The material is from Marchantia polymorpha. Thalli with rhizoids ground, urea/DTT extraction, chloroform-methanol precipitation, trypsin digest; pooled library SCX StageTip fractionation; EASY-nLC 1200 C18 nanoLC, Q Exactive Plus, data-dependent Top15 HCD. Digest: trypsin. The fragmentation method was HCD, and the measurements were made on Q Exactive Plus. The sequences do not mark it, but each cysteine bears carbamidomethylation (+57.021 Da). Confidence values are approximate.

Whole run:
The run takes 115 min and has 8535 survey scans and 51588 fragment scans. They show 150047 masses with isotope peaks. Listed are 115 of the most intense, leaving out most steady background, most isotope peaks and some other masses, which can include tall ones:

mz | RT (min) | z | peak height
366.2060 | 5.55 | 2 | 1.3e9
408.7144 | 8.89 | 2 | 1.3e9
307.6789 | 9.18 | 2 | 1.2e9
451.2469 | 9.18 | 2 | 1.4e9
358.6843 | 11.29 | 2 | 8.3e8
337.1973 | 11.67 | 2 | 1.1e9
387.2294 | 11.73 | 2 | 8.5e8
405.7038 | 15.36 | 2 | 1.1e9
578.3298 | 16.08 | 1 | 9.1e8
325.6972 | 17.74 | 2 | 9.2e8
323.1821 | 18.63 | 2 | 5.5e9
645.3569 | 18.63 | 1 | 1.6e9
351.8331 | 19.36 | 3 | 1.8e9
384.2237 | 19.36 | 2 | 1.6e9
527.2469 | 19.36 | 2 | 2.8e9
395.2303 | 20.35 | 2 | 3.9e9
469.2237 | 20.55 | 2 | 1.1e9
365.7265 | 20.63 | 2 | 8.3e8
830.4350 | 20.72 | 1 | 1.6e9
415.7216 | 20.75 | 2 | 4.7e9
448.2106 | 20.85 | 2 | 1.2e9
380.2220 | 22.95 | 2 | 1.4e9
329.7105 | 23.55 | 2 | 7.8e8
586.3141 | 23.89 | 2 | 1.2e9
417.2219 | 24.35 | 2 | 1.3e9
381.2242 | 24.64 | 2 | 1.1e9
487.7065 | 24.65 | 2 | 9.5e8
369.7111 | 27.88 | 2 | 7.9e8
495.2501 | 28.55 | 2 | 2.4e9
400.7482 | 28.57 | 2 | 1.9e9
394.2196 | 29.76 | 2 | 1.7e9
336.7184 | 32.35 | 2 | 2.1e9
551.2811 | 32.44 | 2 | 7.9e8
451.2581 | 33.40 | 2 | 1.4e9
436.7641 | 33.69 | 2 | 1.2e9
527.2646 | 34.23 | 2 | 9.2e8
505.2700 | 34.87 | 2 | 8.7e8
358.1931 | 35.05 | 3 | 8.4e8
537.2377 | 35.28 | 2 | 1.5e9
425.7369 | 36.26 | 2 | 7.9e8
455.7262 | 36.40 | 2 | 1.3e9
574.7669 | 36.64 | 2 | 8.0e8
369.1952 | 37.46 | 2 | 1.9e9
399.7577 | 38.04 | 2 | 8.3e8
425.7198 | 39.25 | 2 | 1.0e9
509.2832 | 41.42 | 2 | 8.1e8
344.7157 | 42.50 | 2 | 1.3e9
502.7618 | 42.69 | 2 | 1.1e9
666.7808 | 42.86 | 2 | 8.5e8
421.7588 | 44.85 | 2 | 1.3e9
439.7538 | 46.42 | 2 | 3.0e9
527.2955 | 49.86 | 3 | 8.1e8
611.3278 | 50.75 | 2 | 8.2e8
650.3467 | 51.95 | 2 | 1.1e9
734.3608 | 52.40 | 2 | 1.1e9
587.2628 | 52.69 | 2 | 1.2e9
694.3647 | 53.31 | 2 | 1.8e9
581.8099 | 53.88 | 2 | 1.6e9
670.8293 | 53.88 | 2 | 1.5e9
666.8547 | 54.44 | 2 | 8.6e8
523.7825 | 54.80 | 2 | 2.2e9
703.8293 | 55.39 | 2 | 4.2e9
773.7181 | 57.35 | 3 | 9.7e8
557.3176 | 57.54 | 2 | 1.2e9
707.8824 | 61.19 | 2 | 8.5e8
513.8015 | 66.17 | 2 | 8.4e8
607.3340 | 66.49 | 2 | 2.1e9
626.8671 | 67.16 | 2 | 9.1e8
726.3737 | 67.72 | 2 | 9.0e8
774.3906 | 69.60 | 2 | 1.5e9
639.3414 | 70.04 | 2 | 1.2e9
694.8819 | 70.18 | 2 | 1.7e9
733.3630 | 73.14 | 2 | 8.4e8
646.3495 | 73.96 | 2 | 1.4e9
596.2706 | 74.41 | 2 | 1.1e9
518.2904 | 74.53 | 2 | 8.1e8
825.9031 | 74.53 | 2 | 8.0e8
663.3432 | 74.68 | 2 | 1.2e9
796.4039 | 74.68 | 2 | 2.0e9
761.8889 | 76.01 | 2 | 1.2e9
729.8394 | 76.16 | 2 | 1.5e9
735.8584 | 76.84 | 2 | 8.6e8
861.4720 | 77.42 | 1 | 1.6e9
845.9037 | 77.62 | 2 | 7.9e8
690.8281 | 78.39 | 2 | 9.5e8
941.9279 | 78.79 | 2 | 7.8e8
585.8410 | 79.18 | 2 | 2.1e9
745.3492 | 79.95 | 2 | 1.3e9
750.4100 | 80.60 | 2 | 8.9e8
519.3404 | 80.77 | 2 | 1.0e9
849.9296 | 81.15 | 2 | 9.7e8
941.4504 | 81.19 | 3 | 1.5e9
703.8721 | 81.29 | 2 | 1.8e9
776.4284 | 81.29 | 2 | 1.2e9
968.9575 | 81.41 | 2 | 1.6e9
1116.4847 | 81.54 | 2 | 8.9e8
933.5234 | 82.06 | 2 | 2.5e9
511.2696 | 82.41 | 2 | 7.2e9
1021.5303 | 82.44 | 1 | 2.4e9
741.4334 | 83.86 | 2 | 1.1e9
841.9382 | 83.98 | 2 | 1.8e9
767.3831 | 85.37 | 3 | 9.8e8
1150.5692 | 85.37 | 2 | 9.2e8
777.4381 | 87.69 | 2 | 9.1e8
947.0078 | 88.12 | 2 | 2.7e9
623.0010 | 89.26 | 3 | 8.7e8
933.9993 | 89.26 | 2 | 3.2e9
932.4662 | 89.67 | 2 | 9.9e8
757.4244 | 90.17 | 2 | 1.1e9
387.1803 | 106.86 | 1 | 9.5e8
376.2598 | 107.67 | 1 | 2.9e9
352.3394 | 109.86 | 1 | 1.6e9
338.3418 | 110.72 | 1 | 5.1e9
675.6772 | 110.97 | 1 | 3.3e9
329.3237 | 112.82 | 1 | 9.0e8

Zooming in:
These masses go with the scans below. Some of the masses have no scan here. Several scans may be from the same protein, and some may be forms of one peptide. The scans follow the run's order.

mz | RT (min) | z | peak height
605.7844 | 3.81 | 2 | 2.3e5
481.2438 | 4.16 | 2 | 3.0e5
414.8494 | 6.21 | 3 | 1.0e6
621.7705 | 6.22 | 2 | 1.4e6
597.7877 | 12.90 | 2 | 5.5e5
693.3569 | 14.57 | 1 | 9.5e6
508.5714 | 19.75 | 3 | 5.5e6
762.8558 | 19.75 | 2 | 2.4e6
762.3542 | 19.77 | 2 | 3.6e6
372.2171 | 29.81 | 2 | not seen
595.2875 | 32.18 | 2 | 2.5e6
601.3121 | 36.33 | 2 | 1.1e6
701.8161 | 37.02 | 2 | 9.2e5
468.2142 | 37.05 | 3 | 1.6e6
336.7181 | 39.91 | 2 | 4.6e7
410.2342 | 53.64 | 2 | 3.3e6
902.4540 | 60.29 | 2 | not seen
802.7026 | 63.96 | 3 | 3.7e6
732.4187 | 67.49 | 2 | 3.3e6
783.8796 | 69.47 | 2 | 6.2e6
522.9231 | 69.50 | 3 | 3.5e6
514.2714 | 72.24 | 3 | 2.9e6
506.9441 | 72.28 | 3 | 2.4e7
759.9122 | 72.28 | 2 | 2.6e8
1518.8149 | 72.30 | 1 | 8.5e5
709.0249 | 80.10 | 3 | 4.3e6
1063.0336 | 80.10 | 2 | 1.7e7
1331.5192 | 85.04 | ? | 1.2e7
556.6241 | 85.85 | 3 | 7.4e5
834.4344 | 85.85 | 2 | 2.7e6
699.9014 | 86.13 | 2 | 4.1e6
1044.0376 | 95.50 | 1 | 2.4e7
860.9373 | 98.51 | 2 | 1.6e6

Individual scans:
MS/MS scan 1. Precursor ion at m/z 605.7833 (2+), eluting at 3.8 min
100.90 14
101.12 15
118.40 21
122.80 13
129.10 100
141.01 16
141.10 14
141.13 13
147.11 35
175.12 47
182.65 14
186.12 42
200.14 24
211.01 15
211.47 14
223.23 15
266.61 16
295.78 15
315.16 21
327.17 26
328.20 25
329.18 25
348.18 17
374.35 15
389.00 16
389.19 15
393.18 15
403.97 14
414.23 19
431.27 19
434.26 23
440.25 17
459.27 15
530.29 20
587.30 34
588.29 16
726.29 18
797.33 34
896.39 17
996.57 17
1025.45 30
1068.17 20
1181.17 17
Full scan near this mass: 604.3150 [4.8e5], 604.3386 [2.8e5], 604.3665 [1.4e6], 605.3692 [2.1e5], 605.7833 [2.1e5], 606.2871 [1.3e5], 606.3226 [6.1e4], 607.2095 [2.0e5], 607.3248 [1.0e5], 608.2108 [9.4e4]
Marked peaks: 147.11 (y1+) | 726.29 (y6+) | 797.33 (y7+) | 896.39 (y8+) | 1025.45 (y9+) | 186.12 (b2+) | 315.16 (b3+) | 414.23 (b4+) | 129.10 (y1-H2O+)
Likeliest peptide: GKEVASDM(+15.99)TEK - moderate
From: Uncharacterized protein (AXG93_115s1440, A0A176W623), if the peptide is right

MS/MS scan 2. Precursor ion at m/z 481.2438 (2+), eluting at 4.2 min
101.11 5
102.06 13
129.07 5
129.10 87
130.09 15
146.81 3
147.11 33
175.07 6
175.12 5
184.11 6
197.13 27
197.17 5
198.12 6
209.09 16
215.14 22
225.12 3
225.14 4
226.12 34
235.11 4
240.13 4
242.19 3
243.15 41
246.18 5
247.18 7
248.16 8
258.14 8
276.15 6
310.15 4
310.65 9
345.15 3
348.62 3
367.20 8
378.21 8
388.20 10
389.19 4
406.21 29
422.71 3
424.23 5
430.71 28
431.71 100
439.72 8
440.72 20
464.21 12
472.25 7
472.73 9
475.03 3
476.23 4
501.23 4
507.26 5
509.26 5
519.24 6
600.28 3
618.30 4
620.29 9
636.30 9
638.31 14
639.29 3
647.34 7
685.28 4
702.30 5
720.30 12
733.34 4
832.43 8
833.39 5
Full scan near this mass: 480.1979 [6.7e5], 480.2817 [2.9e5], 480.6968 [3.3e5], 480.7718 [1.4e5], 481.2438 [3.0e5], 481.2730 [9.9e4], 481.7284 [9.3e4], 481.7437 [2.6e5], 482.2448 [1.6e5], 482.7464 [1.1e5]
Marked peaks: 147.11 (y1+) | 276.15 (y2+) | 476.23 (y4+) | 720.30 (y6+) | 833.39 (y7+) | 242.19 (b2+) | 129.10 (y1-H2O+) | 130.09 (y1-NH3+) | 258.14 (y2-H2O+) | 702.30 (y6-H2O+) | 101.11 (a1+) | 472.73 (prec-NH3++) | 102.06 (imm. E)
Likeliest peptide: KIEDAEEK - high
From: Aminotransferase class V domain-containing protein (AXG93_2396s1050, A0A176VD07)

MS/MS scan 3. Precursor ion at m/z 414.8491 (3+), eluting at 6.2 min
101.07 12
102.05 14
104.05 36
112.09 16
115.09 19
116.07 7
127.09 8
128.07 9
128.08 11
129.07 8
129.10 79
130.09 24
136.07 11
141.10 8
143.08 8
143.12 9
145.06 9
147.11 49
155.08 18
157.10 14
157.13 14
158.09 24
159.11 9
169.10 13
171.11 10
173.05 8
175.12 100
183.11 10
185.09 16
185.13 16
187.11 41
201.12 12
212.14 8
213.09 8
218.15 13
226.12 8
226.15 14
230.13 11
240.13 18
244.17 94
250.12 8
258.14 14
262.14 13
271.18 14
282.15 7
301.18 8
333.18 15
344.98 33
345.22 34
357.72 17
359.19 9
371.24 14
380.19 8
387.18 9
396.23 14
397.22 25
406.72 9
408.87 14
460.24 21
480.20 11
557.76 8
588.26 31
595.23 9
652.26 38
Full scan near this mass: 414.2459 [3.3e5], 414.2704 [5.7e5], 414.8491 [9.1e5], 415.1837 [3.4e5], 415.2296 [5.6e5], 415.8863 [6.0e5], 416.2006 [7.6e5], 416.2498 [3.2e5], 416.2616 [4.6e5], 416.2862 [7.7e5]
Marked peaks: 147.11 (y1+) | 262.14 (y2+) | 333.18 (y3+) | 480.20 (y4+) | 595.23 (y5+) | 652.26 (y6+) | 359.19 (b3+) | 460.24 (b4+) | 129.10 (y1-H2O+) | 130.09 (y1-NH3+) | 588.26 (y6-CH4SO+) | 212.14 (b2-H2O+) | 102.05 (imm. E) | 104.05 (imm. M)
Likeliest peptide: TKETMGDM(+15.99)ADK - very high
From: Uncharacterized protein (AXG93_115s1440, A0A176W623)

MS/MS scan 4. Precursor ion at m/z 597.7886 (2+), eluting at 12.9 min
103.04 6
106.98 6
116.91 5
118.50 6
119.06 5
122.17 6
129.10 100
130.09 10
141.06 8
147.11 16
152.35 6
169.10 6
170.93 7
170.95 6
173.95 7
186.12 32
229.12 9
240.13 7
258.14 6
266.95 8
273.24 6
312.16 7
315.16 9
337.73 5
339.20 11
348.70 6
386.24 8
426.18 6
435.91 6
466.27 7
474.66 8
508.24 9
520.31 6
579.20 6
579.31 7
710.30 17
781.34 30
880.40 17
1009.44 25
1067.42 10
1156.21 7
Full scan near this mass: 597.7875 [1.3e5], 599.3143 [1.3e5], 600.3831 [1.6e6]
Marked peaks: 147.11 (y1+) | 508.24 (y4+) | 710.30 (y6+) | 781.34 (y7+) | 880.40 (y8+) | 1009.44 (y9+) | 186.12 (b2+) | 315.16 (b3+) | 129.10 (y1-H2O+) | 130.09 (y1-NH3+) | 258.14 (y2-H2O+) | 169.10 (b2-NH3+)
Likeliest peptide: GKEVASDMTEK - very high
From: Uncharacterized protein (AXG93_115s1440, A0A176W623)

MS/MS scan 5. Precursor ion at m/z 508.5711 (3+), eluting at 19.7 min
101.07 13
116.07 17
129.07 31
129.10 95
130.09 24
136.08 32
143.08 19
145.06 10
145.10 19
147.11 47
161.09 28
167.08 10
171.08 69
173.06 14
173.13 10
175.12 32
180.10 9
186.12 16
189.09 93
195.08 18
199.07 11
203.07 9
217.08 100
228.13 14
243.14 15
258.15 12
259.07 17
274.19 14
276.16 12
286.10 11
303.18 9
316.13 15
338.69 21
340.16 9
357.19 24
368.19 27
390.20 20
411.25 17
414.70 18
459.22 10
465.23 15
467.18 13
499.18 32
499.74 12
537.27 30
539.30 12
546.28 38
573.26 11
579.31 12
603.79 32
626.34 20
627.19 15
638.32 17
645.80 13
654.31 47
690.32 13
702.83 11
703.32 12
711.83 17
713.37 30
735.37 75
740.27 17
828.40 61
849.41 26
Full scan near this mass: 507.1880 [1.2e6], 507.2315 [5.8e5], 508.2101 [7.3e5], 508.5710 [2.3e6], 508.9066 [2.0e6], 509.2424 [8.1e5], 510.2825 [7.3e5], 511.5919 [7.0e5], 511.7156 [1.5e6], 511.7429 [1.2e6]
Marked peaks: 147.11 (y1+) | 276.16 (y2+) | 390.20 (y3+) | 537.27 (y4+) | 638.32 (y5+) | 735.37 (y6+) | 368.19 (y6++) | 849.41 (y7+) | 546.28 (y10++) | 603.79 (y11++) | 654.31 (y12++) | 711.83 (y13++) | 217.08 (b2+) | 129.10 (y1-H2O+) | 130.09 (y1-NH3+) | 258.15 (y2-H2O+) | 645.80 (y12-NH3++) | 702.83 (y13-H2O++) | 703.32 (y13-NH3++) | 199.07 (b2-H2O+) | 189.09 (a2+) | 145.06 (int(DG-CO)) | 173.06 (int(DG)) | 186.12 (int(GK)) | 243.14 (int(KN)) | 357.19 (int(GGKN))
Likeliest peptide: TDTDGGKNPTFNEK - very high
From: C2 domain-containing protein (AXG93_17s1130, A0A176VHY6)

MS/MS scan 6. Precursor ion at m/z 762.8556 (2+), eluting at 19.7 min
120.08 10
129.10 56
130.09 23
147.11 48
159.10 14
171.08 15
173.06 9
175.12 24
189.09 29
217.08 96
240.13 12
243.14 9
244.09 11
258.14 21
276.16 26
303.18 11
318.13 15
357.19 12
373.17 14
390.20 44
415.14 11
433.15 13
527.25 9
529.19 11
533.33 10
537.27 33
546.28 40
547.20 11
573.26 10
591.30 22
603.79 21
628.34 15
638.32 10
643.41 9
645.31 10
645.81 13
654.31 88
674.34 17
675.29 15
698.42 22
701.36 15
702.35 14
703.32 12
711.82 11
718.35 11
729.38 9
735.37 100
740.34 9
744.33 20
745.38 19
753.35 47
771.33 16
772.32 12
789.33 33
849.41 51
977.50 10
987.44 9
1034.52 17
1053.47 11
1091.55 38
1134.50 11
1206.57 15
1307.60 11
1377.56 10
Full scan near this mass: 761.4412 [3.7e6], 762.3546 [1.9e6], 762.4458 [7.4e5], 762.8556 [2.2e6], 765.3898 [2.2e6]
Marked peaks: 147.11 (y1+) | 276.16 (y2+) | 390.20 (y3+) | 537.27 (y4+) | 638.32 (y5+) | 735.37 (y6+) | 849.41 (y7+) | 977.50 (y8+) | 1034.52 (y9+) | 1091.55 (y10+) | 546.28 (y10++) | 1206.57 (y11+) | 603.79 (y11++) | 654.31 (y12++) | 711.82 (y13++) | 217.08 (b2+) | 318.13 (b3+) | 433.15 (b4+) | 547.20 (b6+) | 675.29 (b7+) | 789.33 (b8+) | 987.44 (b10+) | 1134.50 (b11+) | 129.10 (y1-H2O+) | 130.09 (y1-NH3+) | 258.14 (y2-H2O+) | 373.17 (y3-NH3+) | 718.35 (y6-NH3+) | 645.31 (y12-H2O++) | 645.81 (y12-NH3++) | 703.32 (y13-NH3++) | 415.14 (b4-H2O+) | 529.19 (b6-H2O+) | 771.33 (b8-H2O+) | 772.32 (b8-NH3+) | 189.09 (a2+) | 753.35 (prec-H2O++) | 173.06 (int(DG)) | 243.14 (int(KN)) | 244.09 (int(NE)) | 357.19 (int(GGKN)) | 120.08 (imm. F)
Likeliest peptide: TDTDGGKNPTFNEK selected as M+1 - very high
From: C2 domain-containing protein (AXG93_17s1130, A0A176VHY6)

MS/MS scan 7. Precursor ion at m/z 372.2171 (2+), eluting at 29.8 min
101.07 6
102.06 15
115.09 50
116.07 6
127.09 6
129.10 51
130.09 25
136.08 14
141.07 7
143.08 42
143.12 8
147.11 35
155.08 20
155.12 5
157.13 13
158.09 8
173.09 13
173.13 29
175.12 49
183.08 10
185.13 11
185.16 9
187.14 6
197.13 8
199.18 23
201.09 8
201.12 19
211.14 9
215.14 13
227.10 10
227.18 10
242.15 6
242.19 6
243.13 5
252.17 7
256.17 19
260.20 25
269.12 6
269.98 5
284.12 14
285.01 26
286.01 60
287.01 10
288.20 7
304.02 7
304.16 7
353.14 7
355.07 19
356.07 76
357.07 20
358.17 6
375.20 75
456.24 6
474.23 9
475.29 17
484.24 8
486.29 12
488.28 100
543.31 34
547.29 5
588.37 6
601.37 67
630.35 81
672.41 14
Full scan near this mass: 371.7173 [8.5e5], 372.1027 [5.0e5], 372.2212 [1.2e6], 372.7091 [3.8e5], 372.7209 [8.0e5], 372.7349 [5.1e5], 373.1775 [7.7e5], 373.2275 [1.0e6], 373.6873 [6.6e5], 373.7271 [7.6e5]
Marked peaks: 147.11 (y1+) | 260.20 (y2+) | 486.29 (y4+) | 543.31 (y5+) | 630.35 (y6+) | 201.12 (b2+) | 484.24 (b5+) | 129.10 (y1-H2O+) | 130.09 (y1-NH3+) | 242.19 (y2-H2O+) | 173.13 (a2+) | 284.12 (int(GPE)) | 102.06 (imm. E)
Likeliest peptide: LSGPEIK - very high
From: Metallo-beta-lactamase domain-containing protein (AXG93_857s1340, A0A176WE02)

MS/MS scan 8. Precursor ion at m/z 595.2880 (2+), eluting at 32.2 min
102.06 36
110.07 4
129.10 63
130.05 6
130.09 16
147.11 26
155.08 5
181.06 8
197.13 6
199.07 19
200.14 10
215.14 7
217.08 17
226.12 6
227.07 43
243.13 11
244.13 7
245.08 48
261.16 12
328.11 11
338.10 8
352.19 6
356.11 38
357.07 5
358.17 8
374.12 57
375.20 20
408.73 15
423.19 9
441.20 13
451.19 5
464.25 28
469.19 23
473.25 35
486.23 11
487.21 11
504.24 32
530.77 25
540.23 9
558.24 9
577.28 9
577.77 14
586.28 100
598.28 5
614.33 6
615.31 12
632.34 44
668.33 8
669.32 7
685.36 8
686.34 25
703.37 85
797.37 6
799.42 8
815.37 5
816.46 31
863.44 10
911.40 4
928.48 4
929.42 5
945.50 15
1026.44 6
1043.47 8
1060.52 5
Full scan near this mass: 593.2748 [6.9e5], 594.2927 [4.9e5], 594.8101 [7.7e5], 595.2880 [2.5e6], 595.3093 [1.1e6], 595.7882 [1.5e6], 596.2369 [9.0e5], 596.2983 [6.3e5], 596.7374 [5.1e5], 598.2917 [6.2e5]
Marked peaks: no assignments
Likeliest peptide: unknown

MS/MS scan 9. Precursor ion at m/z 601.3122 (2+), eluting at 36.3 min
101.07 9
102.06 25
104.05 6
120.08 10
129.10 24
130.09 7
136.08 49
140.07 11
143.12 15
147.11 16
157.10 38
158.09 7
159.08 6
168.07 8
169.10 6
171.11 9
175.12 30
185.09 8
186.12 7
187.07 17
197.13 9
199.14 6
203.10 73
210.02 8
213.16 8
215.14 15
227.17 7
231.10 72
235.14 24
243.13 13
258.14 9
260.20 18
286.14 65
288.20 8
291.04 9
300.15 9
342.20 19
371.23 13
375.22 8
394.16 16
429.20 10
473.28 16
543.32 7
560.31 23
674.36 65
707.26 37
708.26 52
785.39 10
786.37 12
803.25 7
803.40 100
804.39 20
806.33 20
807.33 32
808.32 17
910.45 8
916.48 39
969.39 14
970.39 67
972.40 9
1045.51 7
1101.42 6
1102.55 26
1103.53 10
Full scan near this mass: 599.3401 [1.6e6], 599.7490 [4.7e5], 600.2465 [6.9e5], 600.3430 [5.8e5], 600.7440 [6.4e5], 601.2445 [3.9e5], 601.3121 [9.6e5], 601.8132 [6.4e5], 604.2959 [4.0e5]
Marked peaks: 175.12 (y1+) | 288.20 (y2+) | 473.28 (y4+) | 560.31 (y5+) | 674.36 (y6+) | 803.40 (y7+) | 916.48 (y8+) | 1045.51 (y9+) | 1102.55 (y10+) | 157.10 (b2+) | 286.14 (b3+) | 786.37 (b8+) | 158.09 (y1-NH3+) | 785.39 (y7-H2O+) | 129.10 (a2+) | 258.14 (a3+) | 300.15 (int(GEI)) | 429.20 (int(GEIE)) | 101.07 (imm. Q) | 102.06 (imm. E)
Likeliest peptide: VGEIENSGQLR - very high
From: Aminotransferase class V domain-containing protein (AXG93_2396s1050, A0A176VD07)

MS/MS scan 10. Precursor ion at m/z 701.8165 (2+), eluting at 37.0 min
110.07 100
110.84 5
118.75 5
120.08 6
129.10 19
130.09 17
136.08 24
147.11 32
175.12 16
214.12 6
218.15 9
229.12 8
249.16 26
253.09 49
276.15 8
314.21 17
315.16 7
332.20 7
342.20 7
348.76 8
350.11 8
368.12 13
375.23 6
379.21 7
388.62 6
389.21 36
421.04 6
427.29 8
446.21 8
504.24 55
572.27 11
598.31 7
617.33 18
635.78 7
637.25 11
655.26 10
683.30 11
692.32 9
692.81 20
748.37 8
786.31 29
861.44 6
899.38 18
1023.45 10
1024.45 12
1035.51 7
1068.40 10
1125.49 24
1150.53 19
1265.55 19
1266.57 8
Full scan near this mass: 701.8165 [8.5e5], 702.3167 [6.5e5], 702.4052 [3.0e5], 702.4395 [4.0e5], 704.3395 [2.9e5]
Marked peaks: 147.11 (y1+) | 218.15 (y2+) | 332.20 (y3+) | 389.21 (y4+) | 504.24 (y5+) | 617.33 (y6+) | 748.37 (y7+) | 861.44 (y8+) | 1035.51 (y10+) | 1150.53 (y11+) | 1265.55 (y12+) | 253.09 (b2+) | 368.12 (b3+) | 655.26 (b6+) | 786.31 (b7+) | 899.38 (b8+) | 129.10 (y1-H2O+) | 130.09 (y1-NH3+) | 315.16 (y3-NH3+) | 350.11 (b3-H2O+) | 637.25 (b6-H2O+) | 692.81 (prec-H2O++) | 229.12 (int(LN(+0.98))) | 110.07 (imm. H)
Likeliest peptide: HDDSSLMLN(+0.98)GNAK - very high
From: ABC transporter domain-containing protein (Mp_3g20590, A0AAF6B2Z2)

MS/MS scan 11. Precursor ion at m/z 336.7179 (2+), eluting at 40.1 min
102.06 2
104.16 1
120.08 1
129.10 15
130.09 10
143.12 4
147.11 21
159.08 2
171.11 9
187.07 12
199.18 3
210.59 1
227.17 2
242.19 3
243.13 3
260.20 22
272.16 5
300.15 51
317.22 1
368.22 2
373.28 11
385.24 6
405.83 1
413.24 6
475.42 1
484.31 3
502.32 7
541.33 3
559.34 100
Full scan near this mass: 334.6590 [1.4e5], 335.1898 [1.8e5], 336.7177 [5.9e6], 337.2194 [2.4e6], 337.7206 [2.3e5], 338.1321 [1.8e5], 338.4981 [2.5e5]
Marked peaks: no assignments
Likeliest peptide: no confident match

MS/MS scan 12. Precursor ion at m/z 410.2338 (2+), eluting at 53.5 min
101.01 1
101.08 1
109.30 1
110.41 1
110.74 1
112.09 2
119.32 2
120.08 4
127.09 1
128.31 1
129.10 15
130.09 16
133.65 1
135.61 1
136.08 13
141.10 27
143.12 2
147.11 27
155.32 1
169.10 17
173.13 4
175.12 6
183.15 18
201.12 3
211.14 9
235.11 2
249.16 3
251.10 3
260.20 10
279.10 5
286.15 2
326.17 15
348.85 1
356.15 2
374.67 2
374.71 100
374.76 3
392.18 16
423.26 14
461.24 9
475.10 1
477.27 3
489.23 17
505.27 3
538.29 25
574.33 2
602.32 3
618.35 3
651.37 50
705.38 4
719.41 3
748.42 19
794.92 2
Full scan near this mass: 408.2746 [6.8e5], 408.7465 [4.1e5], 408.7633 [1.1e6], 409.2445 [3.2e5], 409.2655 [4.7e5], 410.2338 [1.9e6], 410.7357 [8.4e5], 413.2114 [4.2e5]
Marked peaks: 147.11 (y1+) | 260.20 (y2+) | 423.26 (y3+) | 538.29 (y4+) | 651.37 (y5+) | 748.42 (y6+) | 374.71 (y6++) | 169.10 (b2+) | 129.10 (y1-H2O+) | 130.09 (y1-NH3+) | 141.10 (a2+) | 183.15 (int(PL-CO)) | 211.14 (int(PL)) | 251.10 (int(DY-CO)) | 279.10 (int(DY)) | 326.17 (int(PLD)) | 392.18 (int(LDY)) | 489.23 (int(PLDY)) | 505.27 (int(LDYI)) | 602.32 (int(PLDYI)) | 136.08 (imm. Y)
Likeliest peptide: APLDYIK - very high
From: Trafficking protein particle complex subunit 13 (MARPO_0122s0006, A0A2R6W9P0)

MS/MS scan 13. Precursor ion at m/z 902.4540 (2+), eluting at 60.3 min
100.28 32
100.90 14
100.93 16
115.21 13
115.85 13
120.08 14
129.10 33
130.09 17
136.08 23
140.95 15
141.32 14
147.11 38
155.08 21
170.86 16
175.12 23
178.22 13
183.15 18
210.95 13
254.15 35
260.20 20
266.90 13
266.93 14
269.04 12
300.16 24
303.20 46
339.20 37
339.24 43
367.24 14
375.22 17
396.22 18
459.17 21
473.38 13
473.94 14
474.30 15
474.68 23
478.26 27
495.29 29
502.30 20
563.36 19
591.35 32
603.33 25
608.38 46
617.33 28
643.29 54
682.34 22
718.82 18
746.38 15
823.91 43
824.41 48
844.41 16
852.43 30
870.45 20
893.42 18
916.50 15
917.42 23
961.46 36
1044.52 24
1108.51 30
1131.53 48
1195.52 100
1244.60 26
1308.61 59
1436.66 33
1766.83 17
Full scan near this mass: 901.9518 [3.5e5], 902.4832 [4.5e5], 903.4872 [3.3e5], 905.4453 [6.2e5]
Marked peaks: 147.11 (y1+) | 303.20 (y3+) | 502.30 (y5+) | 617.33 (y6+) | 746.38 (y7+) | 961.46 (y9+) | 1108.51 (y10+) | 1195.52 (y11+) | 1308.61 (y12+) | 1436.66 (y13+) | 823.91 (y15++) | 852.43 (y16++) | 254.15 (b3+) | 367.24 (b4+) | 495.29 (b5+) | 608.38 (b6+) | 130.09 (y1-NH3+) | 1131.53 (y11-CH4SO+) | 478.26 (b5-NH3+) | 591.35 (b6-NH3+) | 129.10 (a2+) | 339.24 (a4+) | 893.42 (prec-NH3++) | 155.08 (int(GP)) | 339.20 (int(PLQ)) | 396.22 (int(GPLQ)) | 824.41 (y15++ isotope)
Likeliest peptide: VGPLQISM(+15.99)SQEDAQGVK selected as M+1 - very high
From: Trafficking protein particle complex subunit 13 (MARPO_0122s0006, A0A2R6W9P0)

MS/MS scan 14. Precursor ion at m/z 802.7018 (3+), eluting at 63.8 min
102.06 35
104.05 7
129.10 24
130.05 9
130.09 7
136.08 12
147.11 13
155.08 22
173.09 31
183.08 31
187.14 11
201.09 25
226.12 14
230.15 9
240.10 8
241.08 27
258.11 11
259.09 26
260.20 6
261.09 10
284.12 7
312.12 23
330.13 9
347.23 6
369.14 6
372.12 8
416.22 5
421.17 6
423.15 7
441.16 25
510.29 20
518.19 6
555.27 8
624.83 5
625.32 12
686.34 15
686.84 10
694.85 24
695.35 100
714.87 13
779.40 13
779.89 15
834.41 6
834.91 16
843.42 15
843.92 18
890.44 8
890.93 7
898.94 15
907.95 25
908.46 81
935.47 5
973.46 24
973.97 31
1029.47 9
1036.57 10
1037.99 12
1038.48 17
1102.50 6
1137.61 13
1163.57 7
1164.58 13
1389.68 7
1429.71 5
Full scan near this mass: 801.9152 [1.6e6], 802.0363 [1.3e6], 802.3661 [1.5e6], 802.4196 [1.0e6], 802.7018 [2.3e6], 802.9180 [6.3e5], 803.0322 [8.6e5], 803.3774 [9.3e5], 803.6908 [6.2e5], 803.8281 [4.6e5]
Marked peaks: 147.11 (y1+) | 260.20 (y2+) | 347.23 (y3+) | 510.29 (y4+) | 625.32 (y5+) | 908.46 (y8+) | 1036.57 (y9+) | 1137.61 (y10+) | 714.87 (y12++) | 779.40 (y13++) | 843.42 (y14++) | 907.95 (y15++) | 973.46 (y16++) | 1037.99 (y17++) | 1102.50 (y18++) | 201.09 (b2+) | 330.13 (b3+) | 129.10 (y1-H2O+) | 130.09 (y1-NH3+) | 624.83 (y11-NH3++) | 834.41 (y14-H2O++) | 834.91 (y14-NH3++) | 898.94 (y15-H2O++) | 1029.47 (y17-NH3++) | 183.08 (b2-H2O+) | 312.12 (b3-H2O+) | 441.16 (b4-H2O+) | 102.06 (a1+) | 173.09 (a2+) | 230.15 (int(TK)) | 240.10 (int(EQ-H2O)) | 241.08 (int(EE-H2O)) | 258.11 (int(EQ)) | 259.09 (int(EE)) | 261.09 (int(EM)) | 421.17 (int(QEY)) | 518.19 (int(EMEQ)) | 104.05 (imm. M) | 136.08 (imm. Y) | 779.89 (y13++ isotope) | 843.92 (y14++ isotope) | 973.97 (y16++ isotope) | 1038.48 (y17++ isotope)
Likeliest peptide: EAEEMEQEYQTKPSVDYSLK selected as M+2 - very high
From: NECAP PHear domain-containing protein (Mp_1g24930, A0AAF6AU11)

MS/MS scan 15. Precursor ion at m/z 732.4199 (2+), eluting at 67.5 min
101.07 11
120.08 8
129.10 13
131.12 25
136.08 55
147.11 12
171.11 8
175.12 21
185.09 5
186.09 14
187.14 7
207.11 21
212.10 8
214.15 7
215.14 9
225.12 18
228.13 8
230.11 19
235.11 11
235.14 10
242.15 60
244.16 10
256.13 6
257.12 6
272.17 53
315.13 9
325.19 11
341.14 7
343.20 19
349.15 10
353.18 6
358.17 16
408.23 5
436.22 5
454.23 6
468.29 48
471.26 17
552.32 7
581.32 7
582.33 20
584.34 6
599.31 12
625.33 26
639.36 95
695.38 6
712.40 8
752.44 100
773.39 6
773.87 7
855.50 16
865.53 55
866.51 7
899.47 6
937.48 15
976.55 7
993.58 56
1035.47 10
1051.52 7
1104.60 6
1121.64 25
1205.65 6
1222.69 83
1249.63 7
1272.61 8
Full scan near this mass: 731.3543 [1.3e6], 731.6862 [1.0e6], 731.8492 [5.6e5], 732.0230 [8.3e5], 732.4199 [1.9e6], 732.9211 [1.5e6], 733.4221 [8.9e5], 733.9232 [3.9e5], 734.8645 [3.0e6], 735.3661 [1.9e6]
Marked peaks: 175.12 (y1+) | 272.17 (y2+) | 468.29 (y4+) | 582.33 (y5+) | 639.36 (y6+) | 752.44 (y7+) | 865.53 (y8+) | 993.58 (y9+) | 1121.64 (y10+) | 1222.69 (y11+) | 242.15 (b2+) | 343.20 (b3+) | 471.26 (b4+) | 599.31 (b5+) | 712.40 (b6+) | 976.55 (y9-NH3+) | 1205.65 (y11-NH3+) | 225.12 (b2-NH3+) | 325.19 (b3-H2O+) | 454.23 (b4-NH3+) | 695.38 (b6-NH3+) | 214.15 (a2+) | 171.11 (int(LG)) | 212.10 (int(NP)) | 230.11 (int(QT)) | 257.12 (int(QQ)) | 358.17 (int(QTQ)) | 101.07 (imm. Q)
Likeliest peptide: LQTQQILGNPVPR - very high
From: Trafficking protein particle complex subunit 13 (MARPO_0122s0006, A0A2R6W9P0)

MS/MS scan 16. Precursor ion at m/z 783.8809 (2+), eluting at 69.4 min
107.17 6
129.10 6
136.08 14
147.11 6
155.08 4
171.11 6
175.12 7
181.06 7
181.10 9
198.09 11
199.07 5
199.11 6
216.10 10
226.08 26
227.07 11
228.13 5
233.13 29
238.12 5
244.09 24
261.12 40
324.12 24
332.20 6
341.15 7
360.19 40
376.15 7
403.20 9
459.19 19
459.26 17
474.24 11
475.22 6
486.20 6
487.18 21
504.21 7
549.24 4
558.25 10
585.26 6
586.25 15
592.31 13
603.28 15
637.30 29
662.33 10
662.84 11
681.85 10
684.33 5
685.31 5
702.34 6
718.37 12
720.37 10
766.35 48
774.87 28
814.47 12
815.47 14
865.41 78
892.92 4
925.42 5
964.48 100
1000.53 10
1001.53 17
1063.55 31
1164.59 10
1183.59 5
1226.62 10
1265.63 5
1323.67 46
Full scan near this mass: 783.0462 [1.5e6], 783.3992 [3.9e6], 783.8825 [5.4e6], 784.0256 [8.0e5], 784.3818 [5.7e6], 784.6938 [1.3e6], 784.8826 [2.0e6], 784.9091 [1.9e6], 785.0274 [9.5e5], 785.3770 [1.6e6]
Marked peaks: 175.12 (y1+) | 403.20 (y3+) | 474.24 (y4+) | 637.30 (y5+) | 766.35 (y6+) | 865.41 (y7+) | 964.48 (y8+) | 1063.55 (y9+) | 1226.62 (y10+) | 1323.67 (y11+) | 662.33 (y11++) | 244.09 (b2+) | 341.15 (b3+) | 504.21 (b4+) | 603.28 (b5+) | 702.34 (b6+) | 226.08 (b2-H2O+) | 227.07 (b2-NH3+) | 324.12 (b3-NH3+) | 486.20 (b4-H2O+) | 487.18 (b4-NH3+) | 585.26 (b5-H2O+) | 586.25 (b5-NH3+) | 684.33 (b6-H2O+) | 685.31 (b6-NH3+) | 216.10 (a2+) | 774.87 (prec-H2O++) | 233.13 (int(PY-CO)) | 261.12 (int(PY)) | 360.19 (int(PYV)) | 376.15 (int(DPY)) | 459.26 (int(PYVV)) | 475.22 (int(DPYV)) | 136.08 (imm. Y) | 662.84 (y11++ isotope)
Likeliest peptide: QDPYVVVEYANNR - very high
From: C2 domain-containing protein (AXG93_17s1130, A0A176VHY6)

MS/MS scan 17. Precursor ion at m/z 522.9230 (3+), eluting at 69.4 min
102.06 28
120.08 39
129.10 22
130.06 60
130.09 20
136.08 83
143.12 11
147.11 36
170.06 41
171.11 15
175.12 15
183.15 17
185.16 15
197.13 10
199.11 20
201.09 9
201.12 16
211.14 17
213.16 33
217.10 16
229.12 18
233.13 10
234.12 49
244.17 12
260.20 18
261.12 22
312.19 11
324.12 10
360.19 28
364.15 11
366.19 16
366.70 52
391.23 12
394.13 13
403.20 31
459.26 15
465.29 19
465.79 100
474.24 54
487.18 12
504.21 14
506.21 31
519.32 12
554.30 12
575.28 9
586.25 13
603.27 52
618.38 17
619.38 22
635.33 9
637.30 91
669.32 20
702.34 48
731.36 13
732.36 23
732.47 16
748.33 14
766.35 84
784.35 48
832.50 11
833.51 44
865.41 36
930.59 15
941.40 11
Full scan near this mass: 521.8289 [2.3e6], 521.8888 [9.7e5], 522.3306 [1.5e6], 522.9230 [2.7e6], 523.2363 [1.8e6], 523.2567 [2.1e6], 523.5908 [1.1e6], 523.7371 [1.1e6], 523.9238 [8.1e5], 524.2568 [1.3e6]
Same neutral mass as scan 16, at another charge and at about the same time. The peaks in common include that scan's b5+, b6+, y1+, y3+, y4+, y5+, y6+ and y7+.
Marked peaks: 175.12 (y1+) | 403.20 (y3+) | 474.24 (y4+) | 637.30 (y5+) | 766.35 (y6+) | 865.41 (y7+) | 504.21 (b4+) | 603.27 (b5+) | 702.34 (b6+) | 748.33 (y6-H2O+) | 324.12 (b3-NH3+) | 487.18 (b4-NH3+) | 586.25 (b5-NH3+) | 575.28 (a5+) | 360.19 (int(PYV)) | 364.15 (int(EYA)) | 459.26 (int(PYVV)) | 102.06 (imm. E) | 136.08 (imm. Y)
Likeliest peptide: QDPYVVVEYANNR - very high
From: C2 domain-containing protein (AXG93_17s1130, A0A176VHY6)
Probably mixed in: NFDDYMLK/2 at m/z 523.24, with 147.11 (y1+) | 260.20 (y2+) | 391.23 (y3+) | 554.30 (y4+) | 669.32 (y5+) | 784.35 (y6+)

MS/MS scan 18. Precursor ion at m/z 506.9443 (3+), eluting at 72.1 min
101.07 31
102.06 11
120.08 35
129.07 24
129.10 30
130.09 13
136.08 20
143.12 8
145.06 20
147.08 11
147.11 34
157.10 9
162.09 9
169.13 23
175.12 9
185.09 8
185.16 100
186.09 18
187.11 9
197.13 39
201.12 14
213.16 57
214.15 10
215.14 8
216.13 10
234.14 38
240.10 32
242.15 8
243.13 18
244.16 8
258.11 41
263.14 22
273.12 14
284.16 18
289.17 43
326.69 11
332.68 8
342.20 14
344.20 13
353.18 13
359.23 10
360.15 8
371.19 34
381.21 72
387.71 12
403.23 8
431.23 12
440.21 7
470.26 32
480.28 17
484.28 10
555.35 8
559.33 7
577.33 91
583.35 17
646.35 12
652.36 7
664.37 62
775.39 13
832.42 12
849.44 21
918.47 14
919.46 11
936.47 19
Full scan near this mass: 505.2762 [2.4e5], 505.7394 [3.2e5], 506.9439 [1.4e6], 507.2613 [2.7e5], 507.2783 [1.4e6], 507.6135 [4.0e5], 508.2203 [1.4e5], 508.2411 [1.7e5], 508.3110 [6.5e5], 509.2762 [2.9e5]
Marked peaks: 147.11 (y1+) | 234.14 (y2+) | 381.21 (y3+) | 480.28 (y4+) | 577.33 (y5+) | 289.17 (y5++) | 664.37 (y6+) | 332.68 (y6++) | 849.44 (y8+) | 936.47 (y9+) | 213.16 (b2+) | 342.20 (b3+) | 470.26 (b4+) | 583.35 (b5+) | 129.10 (y1-H2O+) | 130.09 (y1-NH3+) | 216.13 (y2-H2O+) | 559.33 (y5-H2O+) | 646.35 (y6-H2O+) | 775.39 (y7-NH3+) | 387.71 (y7-H2O++) | 832.42 (y8-NH3+) | 918.47 (y9-H2O+) | 652.36 (b6-H2O+) | 185.16 (a2+) | 555.35 (a5+) | 145.06 (int(SG)) | 157.10 (int(SP-CO)) | 169.13 (int(PV-CO)) | 185.09 (int(SP)) | 186.09 (int(GQ)) | 197.13 (int(PV)) | 201.12 (int(LS)) | 214.15 (int(QL-CO)) | 215.14 (int(LE-CO)) | 240.10 (int(EQ-H2O)) | 242.15 (int(QL)) | 243.13 (int(LE)) | 258.11 (int(EQ)) | 273.12 (int(SGQ)) | 284.16 (int(SPV)) | 344.20 (int(PVF)) | 353.18 (int(LEQ-H2O)) | 360.15 (int(SGQS)) | 371.19 (int(LEQ)) | 431.23 (int(SPVF)) | 484.28 (int(LEQL)) | 101.07 (imm. Q) | 102.06 (imm. E) | 120.08 (imm. F)
Likeliest peptide: VLEQLSGQSPVFSK - very high
From: 60S ribosomal protein L11 (Mp_6g18870, A0AAF6BTK7)

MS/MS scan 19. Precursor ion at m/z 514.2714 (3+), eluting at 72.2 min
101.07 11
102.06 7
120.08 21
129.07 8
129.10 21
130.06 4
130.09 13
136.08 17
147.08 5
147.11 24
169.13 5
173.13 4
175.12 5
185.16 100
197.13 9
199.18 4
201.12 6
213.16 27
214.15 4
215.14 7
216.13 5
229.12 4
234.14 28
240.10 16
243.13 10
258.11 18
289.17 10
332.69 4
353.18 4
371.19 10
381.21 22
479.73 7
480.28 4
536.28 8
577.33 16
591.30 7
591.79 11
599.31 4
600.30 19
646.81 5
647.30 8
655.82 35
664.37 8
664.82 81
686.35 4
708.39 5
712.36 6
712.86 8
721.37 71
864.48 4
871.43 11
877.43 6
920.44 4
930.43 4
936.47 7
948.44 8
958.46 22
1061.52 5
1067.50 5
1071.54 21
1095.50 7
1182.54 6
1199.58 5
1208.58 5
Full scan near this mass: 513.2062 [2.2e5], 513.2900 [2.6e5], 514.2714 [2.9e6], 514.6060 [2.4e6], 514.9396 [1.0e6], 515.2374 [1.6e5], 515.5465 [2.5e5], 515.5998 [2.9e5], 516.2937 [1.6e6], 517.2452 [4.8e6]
Marked peaks: no assignments
Likeliest peptide: unknown

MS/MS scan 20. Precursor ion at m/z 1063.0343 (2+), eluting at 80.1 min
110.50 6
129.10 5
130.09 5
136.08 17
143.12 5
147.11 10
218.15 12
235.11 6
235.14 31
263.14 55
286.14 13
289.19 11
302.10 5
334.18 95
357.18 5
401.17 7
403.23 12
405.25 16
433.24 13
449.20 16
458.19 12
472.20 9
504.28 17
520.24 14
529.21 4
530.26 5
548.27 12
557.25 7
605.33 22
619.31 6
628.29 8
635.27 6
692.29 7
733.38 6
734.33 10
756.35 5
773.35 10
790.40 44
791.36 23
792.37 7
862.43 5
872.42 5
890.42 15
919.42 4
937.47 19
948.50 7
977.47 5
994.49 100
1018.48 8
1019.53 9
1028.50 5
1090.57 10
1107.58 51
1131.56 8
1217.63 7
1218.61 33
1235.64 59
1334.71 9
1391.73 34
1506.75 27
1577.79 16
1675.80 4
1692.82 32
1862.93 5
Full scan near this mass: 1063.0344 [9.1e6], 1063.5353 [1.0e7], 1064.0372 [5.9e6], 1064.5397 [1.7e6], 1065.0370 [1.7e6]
Marked peaks: 147.11 (y1+) | 218.15 (y2+) | 289.19 (y3+) | 403.23 (y4+) | 504.28 (y5+) | 605.33 (y6+) | 733.38 (y7+) | 790.40 (y8+) | 937.47 (y9+) | 994.49 (y10+) | 1107.58 (y11+) | 1235.64 (y12+) | 1334.71 (y13+) | 1391.73 (y14+) | 1506.75 (y15+) | 1577.79 (y16+) | 1692.82 (y17+) | 1862.93 (y19+) | 263.14 (b2+) | 334.18 (b3+) | 433.24 (b4+) | 548.27 (b5+) | 619.31 (b6+) | 734.33 (b7+) | 791.36 (b8+) | 890.42 (b9+) | 1018.48 (b10+) | 1131.56 (b11+) | 129.10 (y1-H2O+) | 130.09 (y1-NH3+) | 977.47 (y10-NH3+) | 1217.63 (y12-H2O+) | 1218.61 (y12-NH3+) | 1675.80 (y17-NH3+) | 530.26 (b5-H2O+) | 773.35 (b8-H2O+) | 872.42 (b9-H2O+) | 235.14 (a2+) | 405.25 (a4+) | 862.43 (a9+) | 235.11 (int(YA)) | 286.14 (int(AVD)) | 302.10 (int(DAD)) | 357.18 (int(AVDA)) | 401.17 (int(VDAD)) | 449.20 (int(YAVD)) | 136.08 (imm. Y)
Likeliest peptide: VYAVDADGVQLGFGQTTNAAK - very high
From: High-affinity nitrate transporter (AXG93_4604s1050, A0A176W0C9)

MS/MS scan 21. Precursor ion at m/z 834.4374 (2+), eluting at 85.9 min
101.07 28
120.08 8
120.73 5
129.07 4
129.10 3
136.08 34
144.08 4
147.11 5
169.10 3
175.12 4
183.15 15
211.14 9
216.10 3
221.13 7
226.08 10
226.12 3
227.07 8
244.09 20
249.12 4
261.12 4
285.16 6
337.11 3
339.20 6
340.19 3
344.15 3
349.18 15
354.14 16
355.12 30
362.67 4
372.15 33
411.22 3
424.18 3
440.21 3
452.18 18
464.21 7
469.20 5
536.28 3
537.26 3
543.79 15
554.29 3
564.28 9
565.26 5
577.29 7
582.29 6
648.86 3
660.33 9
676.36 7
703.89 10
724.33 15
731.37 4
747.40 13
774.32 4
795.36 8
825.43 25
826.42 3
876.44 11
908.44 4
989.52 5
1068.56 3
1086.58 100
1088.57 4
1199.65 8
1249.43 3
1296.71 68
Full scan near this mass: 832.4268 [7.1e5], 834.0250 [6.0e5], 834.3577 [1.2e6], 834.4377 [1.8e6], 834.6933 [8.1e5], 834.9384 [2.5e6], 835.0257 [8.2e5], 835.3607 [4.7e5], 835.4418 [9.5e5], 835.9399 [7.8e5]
Marked peaks: 175.12 (y1+) | 349.18 (y3+) | 464.21 (y4+) | 577.29 (y5+) | 676.36 (y6+) | 747.40 (y7+) | 876.44 (y8+) | 989.52 (y9+) | 1086.58 (y10+) | 543.79 (y10++) | 1199.65 (y11+) | 1296.71 (y12+) | 648.86 (y12++) | 244.09 (b2+) | 372.15 (b3+) | 469.20 (b4+) | 582.29 (b5+) | 1068.56 (y10-H2O+) | 703.89 (y13-H2O++) | 226.08 (b2-H2O+) | 227.07 (b2-NH3+) | 354.14 (b3-H2O+) | 355.12 (b3-NH3+) | 452.18 (b4-NH3+) | 564.28 (b5-H2O+) | 565.26 (b5-NH3+) | 101.07 (a1+) | 216.10 (a2+) | 554.29 (a5+) | 825.43 (prec-H2O++) | 183.15 (int(PL-CO)) | 211.14 (int(PL)) | 226.12 (int(QP)) | 339.20 (int(QPL)) | 340.19 (int(PLE)) | 411.22 (int(PLEA))
Likeliest peptide: QDQPLPLEAVIDSSR - very high
From: NECAP PHear domain-containing protein (Mp_1g24930, A0AAF6AU11)

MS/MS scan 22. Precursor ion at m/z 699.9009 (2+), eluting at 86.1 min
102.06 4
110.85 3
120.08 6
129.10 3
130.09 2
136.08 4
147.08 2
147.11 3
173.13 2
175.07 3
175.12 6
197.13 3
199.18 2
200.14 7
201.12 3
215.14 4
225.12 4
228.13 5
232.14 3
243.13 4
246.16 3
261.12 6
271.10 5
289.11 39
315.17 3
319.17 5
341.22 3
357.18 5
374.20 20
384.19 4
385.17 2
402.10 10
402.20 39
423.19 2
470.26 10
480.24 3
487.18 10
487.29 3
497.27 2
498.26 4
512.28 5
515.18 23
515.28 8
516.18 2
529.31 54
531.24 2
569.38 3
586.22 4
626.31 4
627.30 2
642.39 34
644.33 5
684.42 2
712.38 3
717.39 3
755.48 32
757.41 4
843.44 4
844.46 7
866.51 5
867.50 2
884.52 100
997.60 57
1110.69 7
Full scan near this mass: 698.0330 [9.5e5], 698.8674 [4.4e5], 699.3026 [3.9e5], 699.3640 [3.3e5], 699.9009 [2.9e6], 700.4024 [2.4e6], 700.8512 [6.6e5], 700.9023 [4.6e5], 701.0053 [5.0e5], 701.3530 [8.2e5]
Marked peaks: 175.12 (y1+) | 232.14 (y2+) | 319.17 (y3+) | 529.31 (y5+) | 642.39 (y6+) | 755.48 (y7+) | 884.52 (y8+) | 997.60 (y9+) | 1110.69 (y10+) | 175.07 (b2+) | 289.11 (b3+) | 402.20 (b4+) | 515.28 (b5+) | 644.33 (b6+) | 757.41 (b7+) | 512.28 (y5-NH3+) | 866.51 (y8-H2O+) | 271.10 (b3-H2O+) | 384.19 (b4-H2O+) | 385.17 (b4-NH3+) | 497.27 (b5-H2O+) | 498.26 (b5-NH3+) | 626.31 (b6-H2O+) | 627.30 (b6-NH3+) | 147.08 (a2+) | 261.12 (a3+) | 374.20 (a4+) | 487.29 (a5+) | 173.13 (int(IS-CO)) | 200.14 (int(NL-CO)) | 201.12 (int(IS)) | 215.14 (int(IE-CO)) | 225.12 (int(IE-H2O)) | 228.13 (int(NL)) | 243.13 (int(IE)) | 315.17 (int(SNL)) | 341.22 (int(NLI)) | 470.26 (int(NLIE)) | 102.06 (imm. E)
Likeliest peptide: SSNLIEILPISGR - very high
From: High-affinity nitrate transporter (AXG93_4604s1050, A0A176W0C9)

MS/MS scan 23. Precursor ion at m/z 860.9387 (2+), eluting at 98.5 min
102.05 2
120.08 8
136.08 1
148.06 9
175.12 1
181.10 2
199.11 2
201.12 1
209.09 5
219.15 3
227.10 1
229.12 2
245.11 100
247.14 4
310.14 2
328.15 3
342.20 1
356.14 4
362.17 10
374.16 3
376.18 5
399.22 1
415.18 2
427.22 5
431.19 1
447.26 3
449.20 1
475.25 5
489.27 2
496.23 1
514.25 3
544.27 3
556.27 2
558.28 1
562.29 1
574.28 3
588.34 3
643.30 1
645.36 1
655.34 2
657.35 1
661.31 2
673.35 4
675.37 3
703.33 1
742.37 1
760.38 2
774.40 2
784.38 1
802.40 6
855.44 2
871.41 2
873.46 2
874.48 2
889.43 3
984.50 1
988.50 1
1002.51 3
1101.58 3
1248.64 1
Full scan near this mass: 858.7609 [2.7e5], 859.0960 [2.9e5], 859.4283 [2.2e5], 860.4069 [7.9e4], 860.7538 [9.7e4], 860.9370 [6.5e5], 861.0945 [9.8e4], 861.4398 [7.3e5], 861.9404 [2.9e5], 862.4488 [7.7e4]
Marked peaks: 148.06 (y1+) | 245.11 (y2+) | 374.16 (y3+) | 247.14 (b2+) | 362.17 (b3+) | 475.25 (b4+) | 588.34 (b5+) | 675.37 (b6+) | 873.46 (b8+) | 1002.51 (b9+) | 1101.58 (b10+) | 1248.64 (b11+) | 227.10 (y2-H2O+) | 356.14 (y3-H2O+) | 657.35 (b6-H2O+) | 984.50 (b9-H2O+) | 219.15 (a2+) | 447.26 (a4+) | 181.10 (int(PT-H2O)) | 199.11 (int(PT)) | 201.12 (int(LS)) | 229.12 (int(DI)) | 310.14 (int(PTE-H2O)) | 328.15 (int(PTE)) | 342.20 (int(DIL)) | 376.18 (int(FDI)) | 399.22 (int(LSPT)) | 415.18 (int(SPTE)) | 427.22 (int(PTEV)) | 574.28 (int(PTEVF)) | 673.35 (int(PTEVFV)) | 102.05 (imm. E) | 120.08 (imm. F)
Likeliest peptide: VFDILSPTEVFVEPE - very high
From: Trafficking protein particle complex subunit 13 (MARPO_0122s0006, A0A2R6W9P0)

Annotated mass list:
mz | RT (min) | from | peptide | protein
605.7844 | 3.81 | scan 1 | GKEVASDM(+15.99)TEK (uncertain) | Uncharacterized protein (A0A176W623), if the peptide is right
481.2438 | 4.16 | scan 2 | KIEDAEEK | Aminotransferase class V domain-containing protein (A0A176VD07)
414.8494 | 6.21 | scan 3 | TKETMGDM(+15.99)ADK | Uncharacterized protein (A0A176W623)
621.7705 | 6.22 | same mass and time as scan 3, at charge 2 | TKETMGDM(+15.99)ADK | Uncharacterized protein (A0A176W623)
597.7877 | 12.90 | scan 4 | GKEVASDMTEK | Uncharacterized protein (A0A176W623)
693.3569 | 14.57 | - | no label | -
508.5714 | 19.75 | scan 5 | TDTDGGKNPTFNEK | C2 domain-containing protein (A0A176VHY6)
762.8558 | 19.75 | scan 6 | TDTDGGKNPTFNEK selected as M+1 | C2 domain-containing protein (A0A176VHY6)
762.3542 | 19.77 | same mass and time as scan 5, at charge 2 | TDTDGGKNPTFNEK | C2 domain-containing protein (A0A176VHY6)
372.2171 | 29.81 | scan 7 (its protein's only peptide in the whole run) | LSGPEIK | Metallo-beta-lactamase domain-containing protein (A0A176WE02) (rests on one peptide)
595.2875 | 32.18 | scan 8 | no label | -
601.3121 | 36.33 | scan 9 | VGEIENSGQLR | Aminotransferase class V domain-containing protein (A0A176VD07)
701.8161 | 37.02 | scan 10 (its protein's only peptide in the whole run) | HDDSSLMLN(+0.98)GNAK | ABC transporter domain-containing protein (A0AAF6B2Z2) (rests on one peptide)
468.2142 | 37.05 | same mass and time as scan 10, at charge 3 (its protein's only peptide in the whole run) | HDDSSLMLN(+0.98)GNAK | ABC transporter domain-containing protein (A0AAF6B2Z2) (rests on one peptide)
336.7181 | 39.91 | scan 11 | no label | -
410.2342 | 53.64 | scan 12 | APLDYIK | Trafficking protein particle complex subunit 13 (A0A2R6W9P0)
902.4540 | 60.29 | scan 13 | VGPLQISM(+15.99)SQEDAQGVK selected as M+1 | Trafficking protein particle complex subunit 13 (A0A2R6W9P0)
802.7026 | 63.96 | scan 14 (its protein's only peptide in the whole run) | EAEEMEQEYQTKPSVDYSLK selected as M+2 | NECAP PHear domain-containing protein (A0AAF6AU11) (rests on one peptide)
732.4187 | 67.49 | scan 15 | LQTQQILGNPVPR | Trafficking protein particle complex subunit 13 (A0A2R6W9P0)
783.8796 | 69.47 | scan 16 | QDPYVVVEYANNR | C2 domain-containing protein (A0A176VHY6)
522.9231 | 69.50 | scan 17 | QDPYVVVEYANNR | C2 domain-containing protein (A0A176VHY6)
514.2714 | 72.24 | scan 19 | no label | -
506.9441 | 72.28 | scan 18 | VLEQLSGQSPVFSK | 60S ribosomal protein L11 (A0AAF6BTK7)
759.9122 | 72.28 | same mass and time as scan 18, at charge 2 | VLEQLSGQSPVFSK | 60S ribosomal protein L11 (A0AAF6BTK7)
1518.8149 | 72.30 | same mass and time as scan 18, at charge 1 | VLEQLSGQSPVFSK | 60S ribosomal protein L11 (A0AAF6BTK7)
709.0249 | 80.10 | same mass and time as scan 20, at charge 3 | VYAVDADGVQLGFGQTTNAAK | High-affinity nitrate transporter (A0A176W0C9)
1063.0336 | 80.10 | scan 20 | VYAVDADGVQLGFGQTTNAAK | High-affinity nitrate transporter (A0A176W0C9)
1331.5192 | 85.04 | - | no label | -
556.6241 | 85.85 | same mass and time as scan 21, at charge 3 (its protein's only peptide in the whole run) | QDQPLPLEAVIDSSR | NECAP PHear domain-containing protein (A0AAF6AU11) (rests on one peptide)
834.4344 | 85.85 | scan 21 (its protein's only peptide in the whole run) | QDQPLPLEAVIDSSR | NECAP PHear domain-containing protein (A0AAF6AU11) (rests on one peptide)
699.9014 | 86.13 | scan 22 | SSNLIEILPISGR | High-affinity nitrate transporter (A0A176W0C9)
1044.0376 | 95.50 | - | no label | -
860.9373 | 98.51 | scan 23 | VFDILSPTEVFVEPE | Trafficking protein particle complex subunit 13 (A0A2R6W9P0)

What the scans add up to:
- Scans 2 and 9: 2 peptides of Aminotransferase class V domain-containing protein (AXG93_2396s1050, A0A176VD07). These scans cover residues 436-446 and 753-760 of its 1565 residues.
- Scans 3 and 4: 2 peptides of Uncharacterized protein (AXG93_115s1440, A0A176W623). These scans cover residues 107-117 and 169-179 of its 280 residues. Scan 1 may belong here too.
- Scans 5, 6, 16 and 17: 2 peptides of C2 domain-containing protein (AXG93_17s1130, A0A176VHY6). These scans cover residues 32-44 and 49-62 of its 341 residues.
- Scans 12, 13, 15 and 23: 4 peptides of Trafficking protein particle complex subunit 13 (MARPO_0122s0006, A0A2R6W9P0). These scans cover residues 133-139, 305-317, 351-367 and 418-432 of its 432 residues.
- Scans 14 and 21: 2 peptides of NECAP PHear domain-containing protein (Mp_1g24930, A0AAF6AU11). These scans cover residues 95-109 and 158-177 of its 286 residues.
- Scans 20 and 22: 2 peptides of High-affinity nitrate transporter (AXG93_4604s1050, A0A176W0C9). These scans cover residues 142-175 of its 272 residues.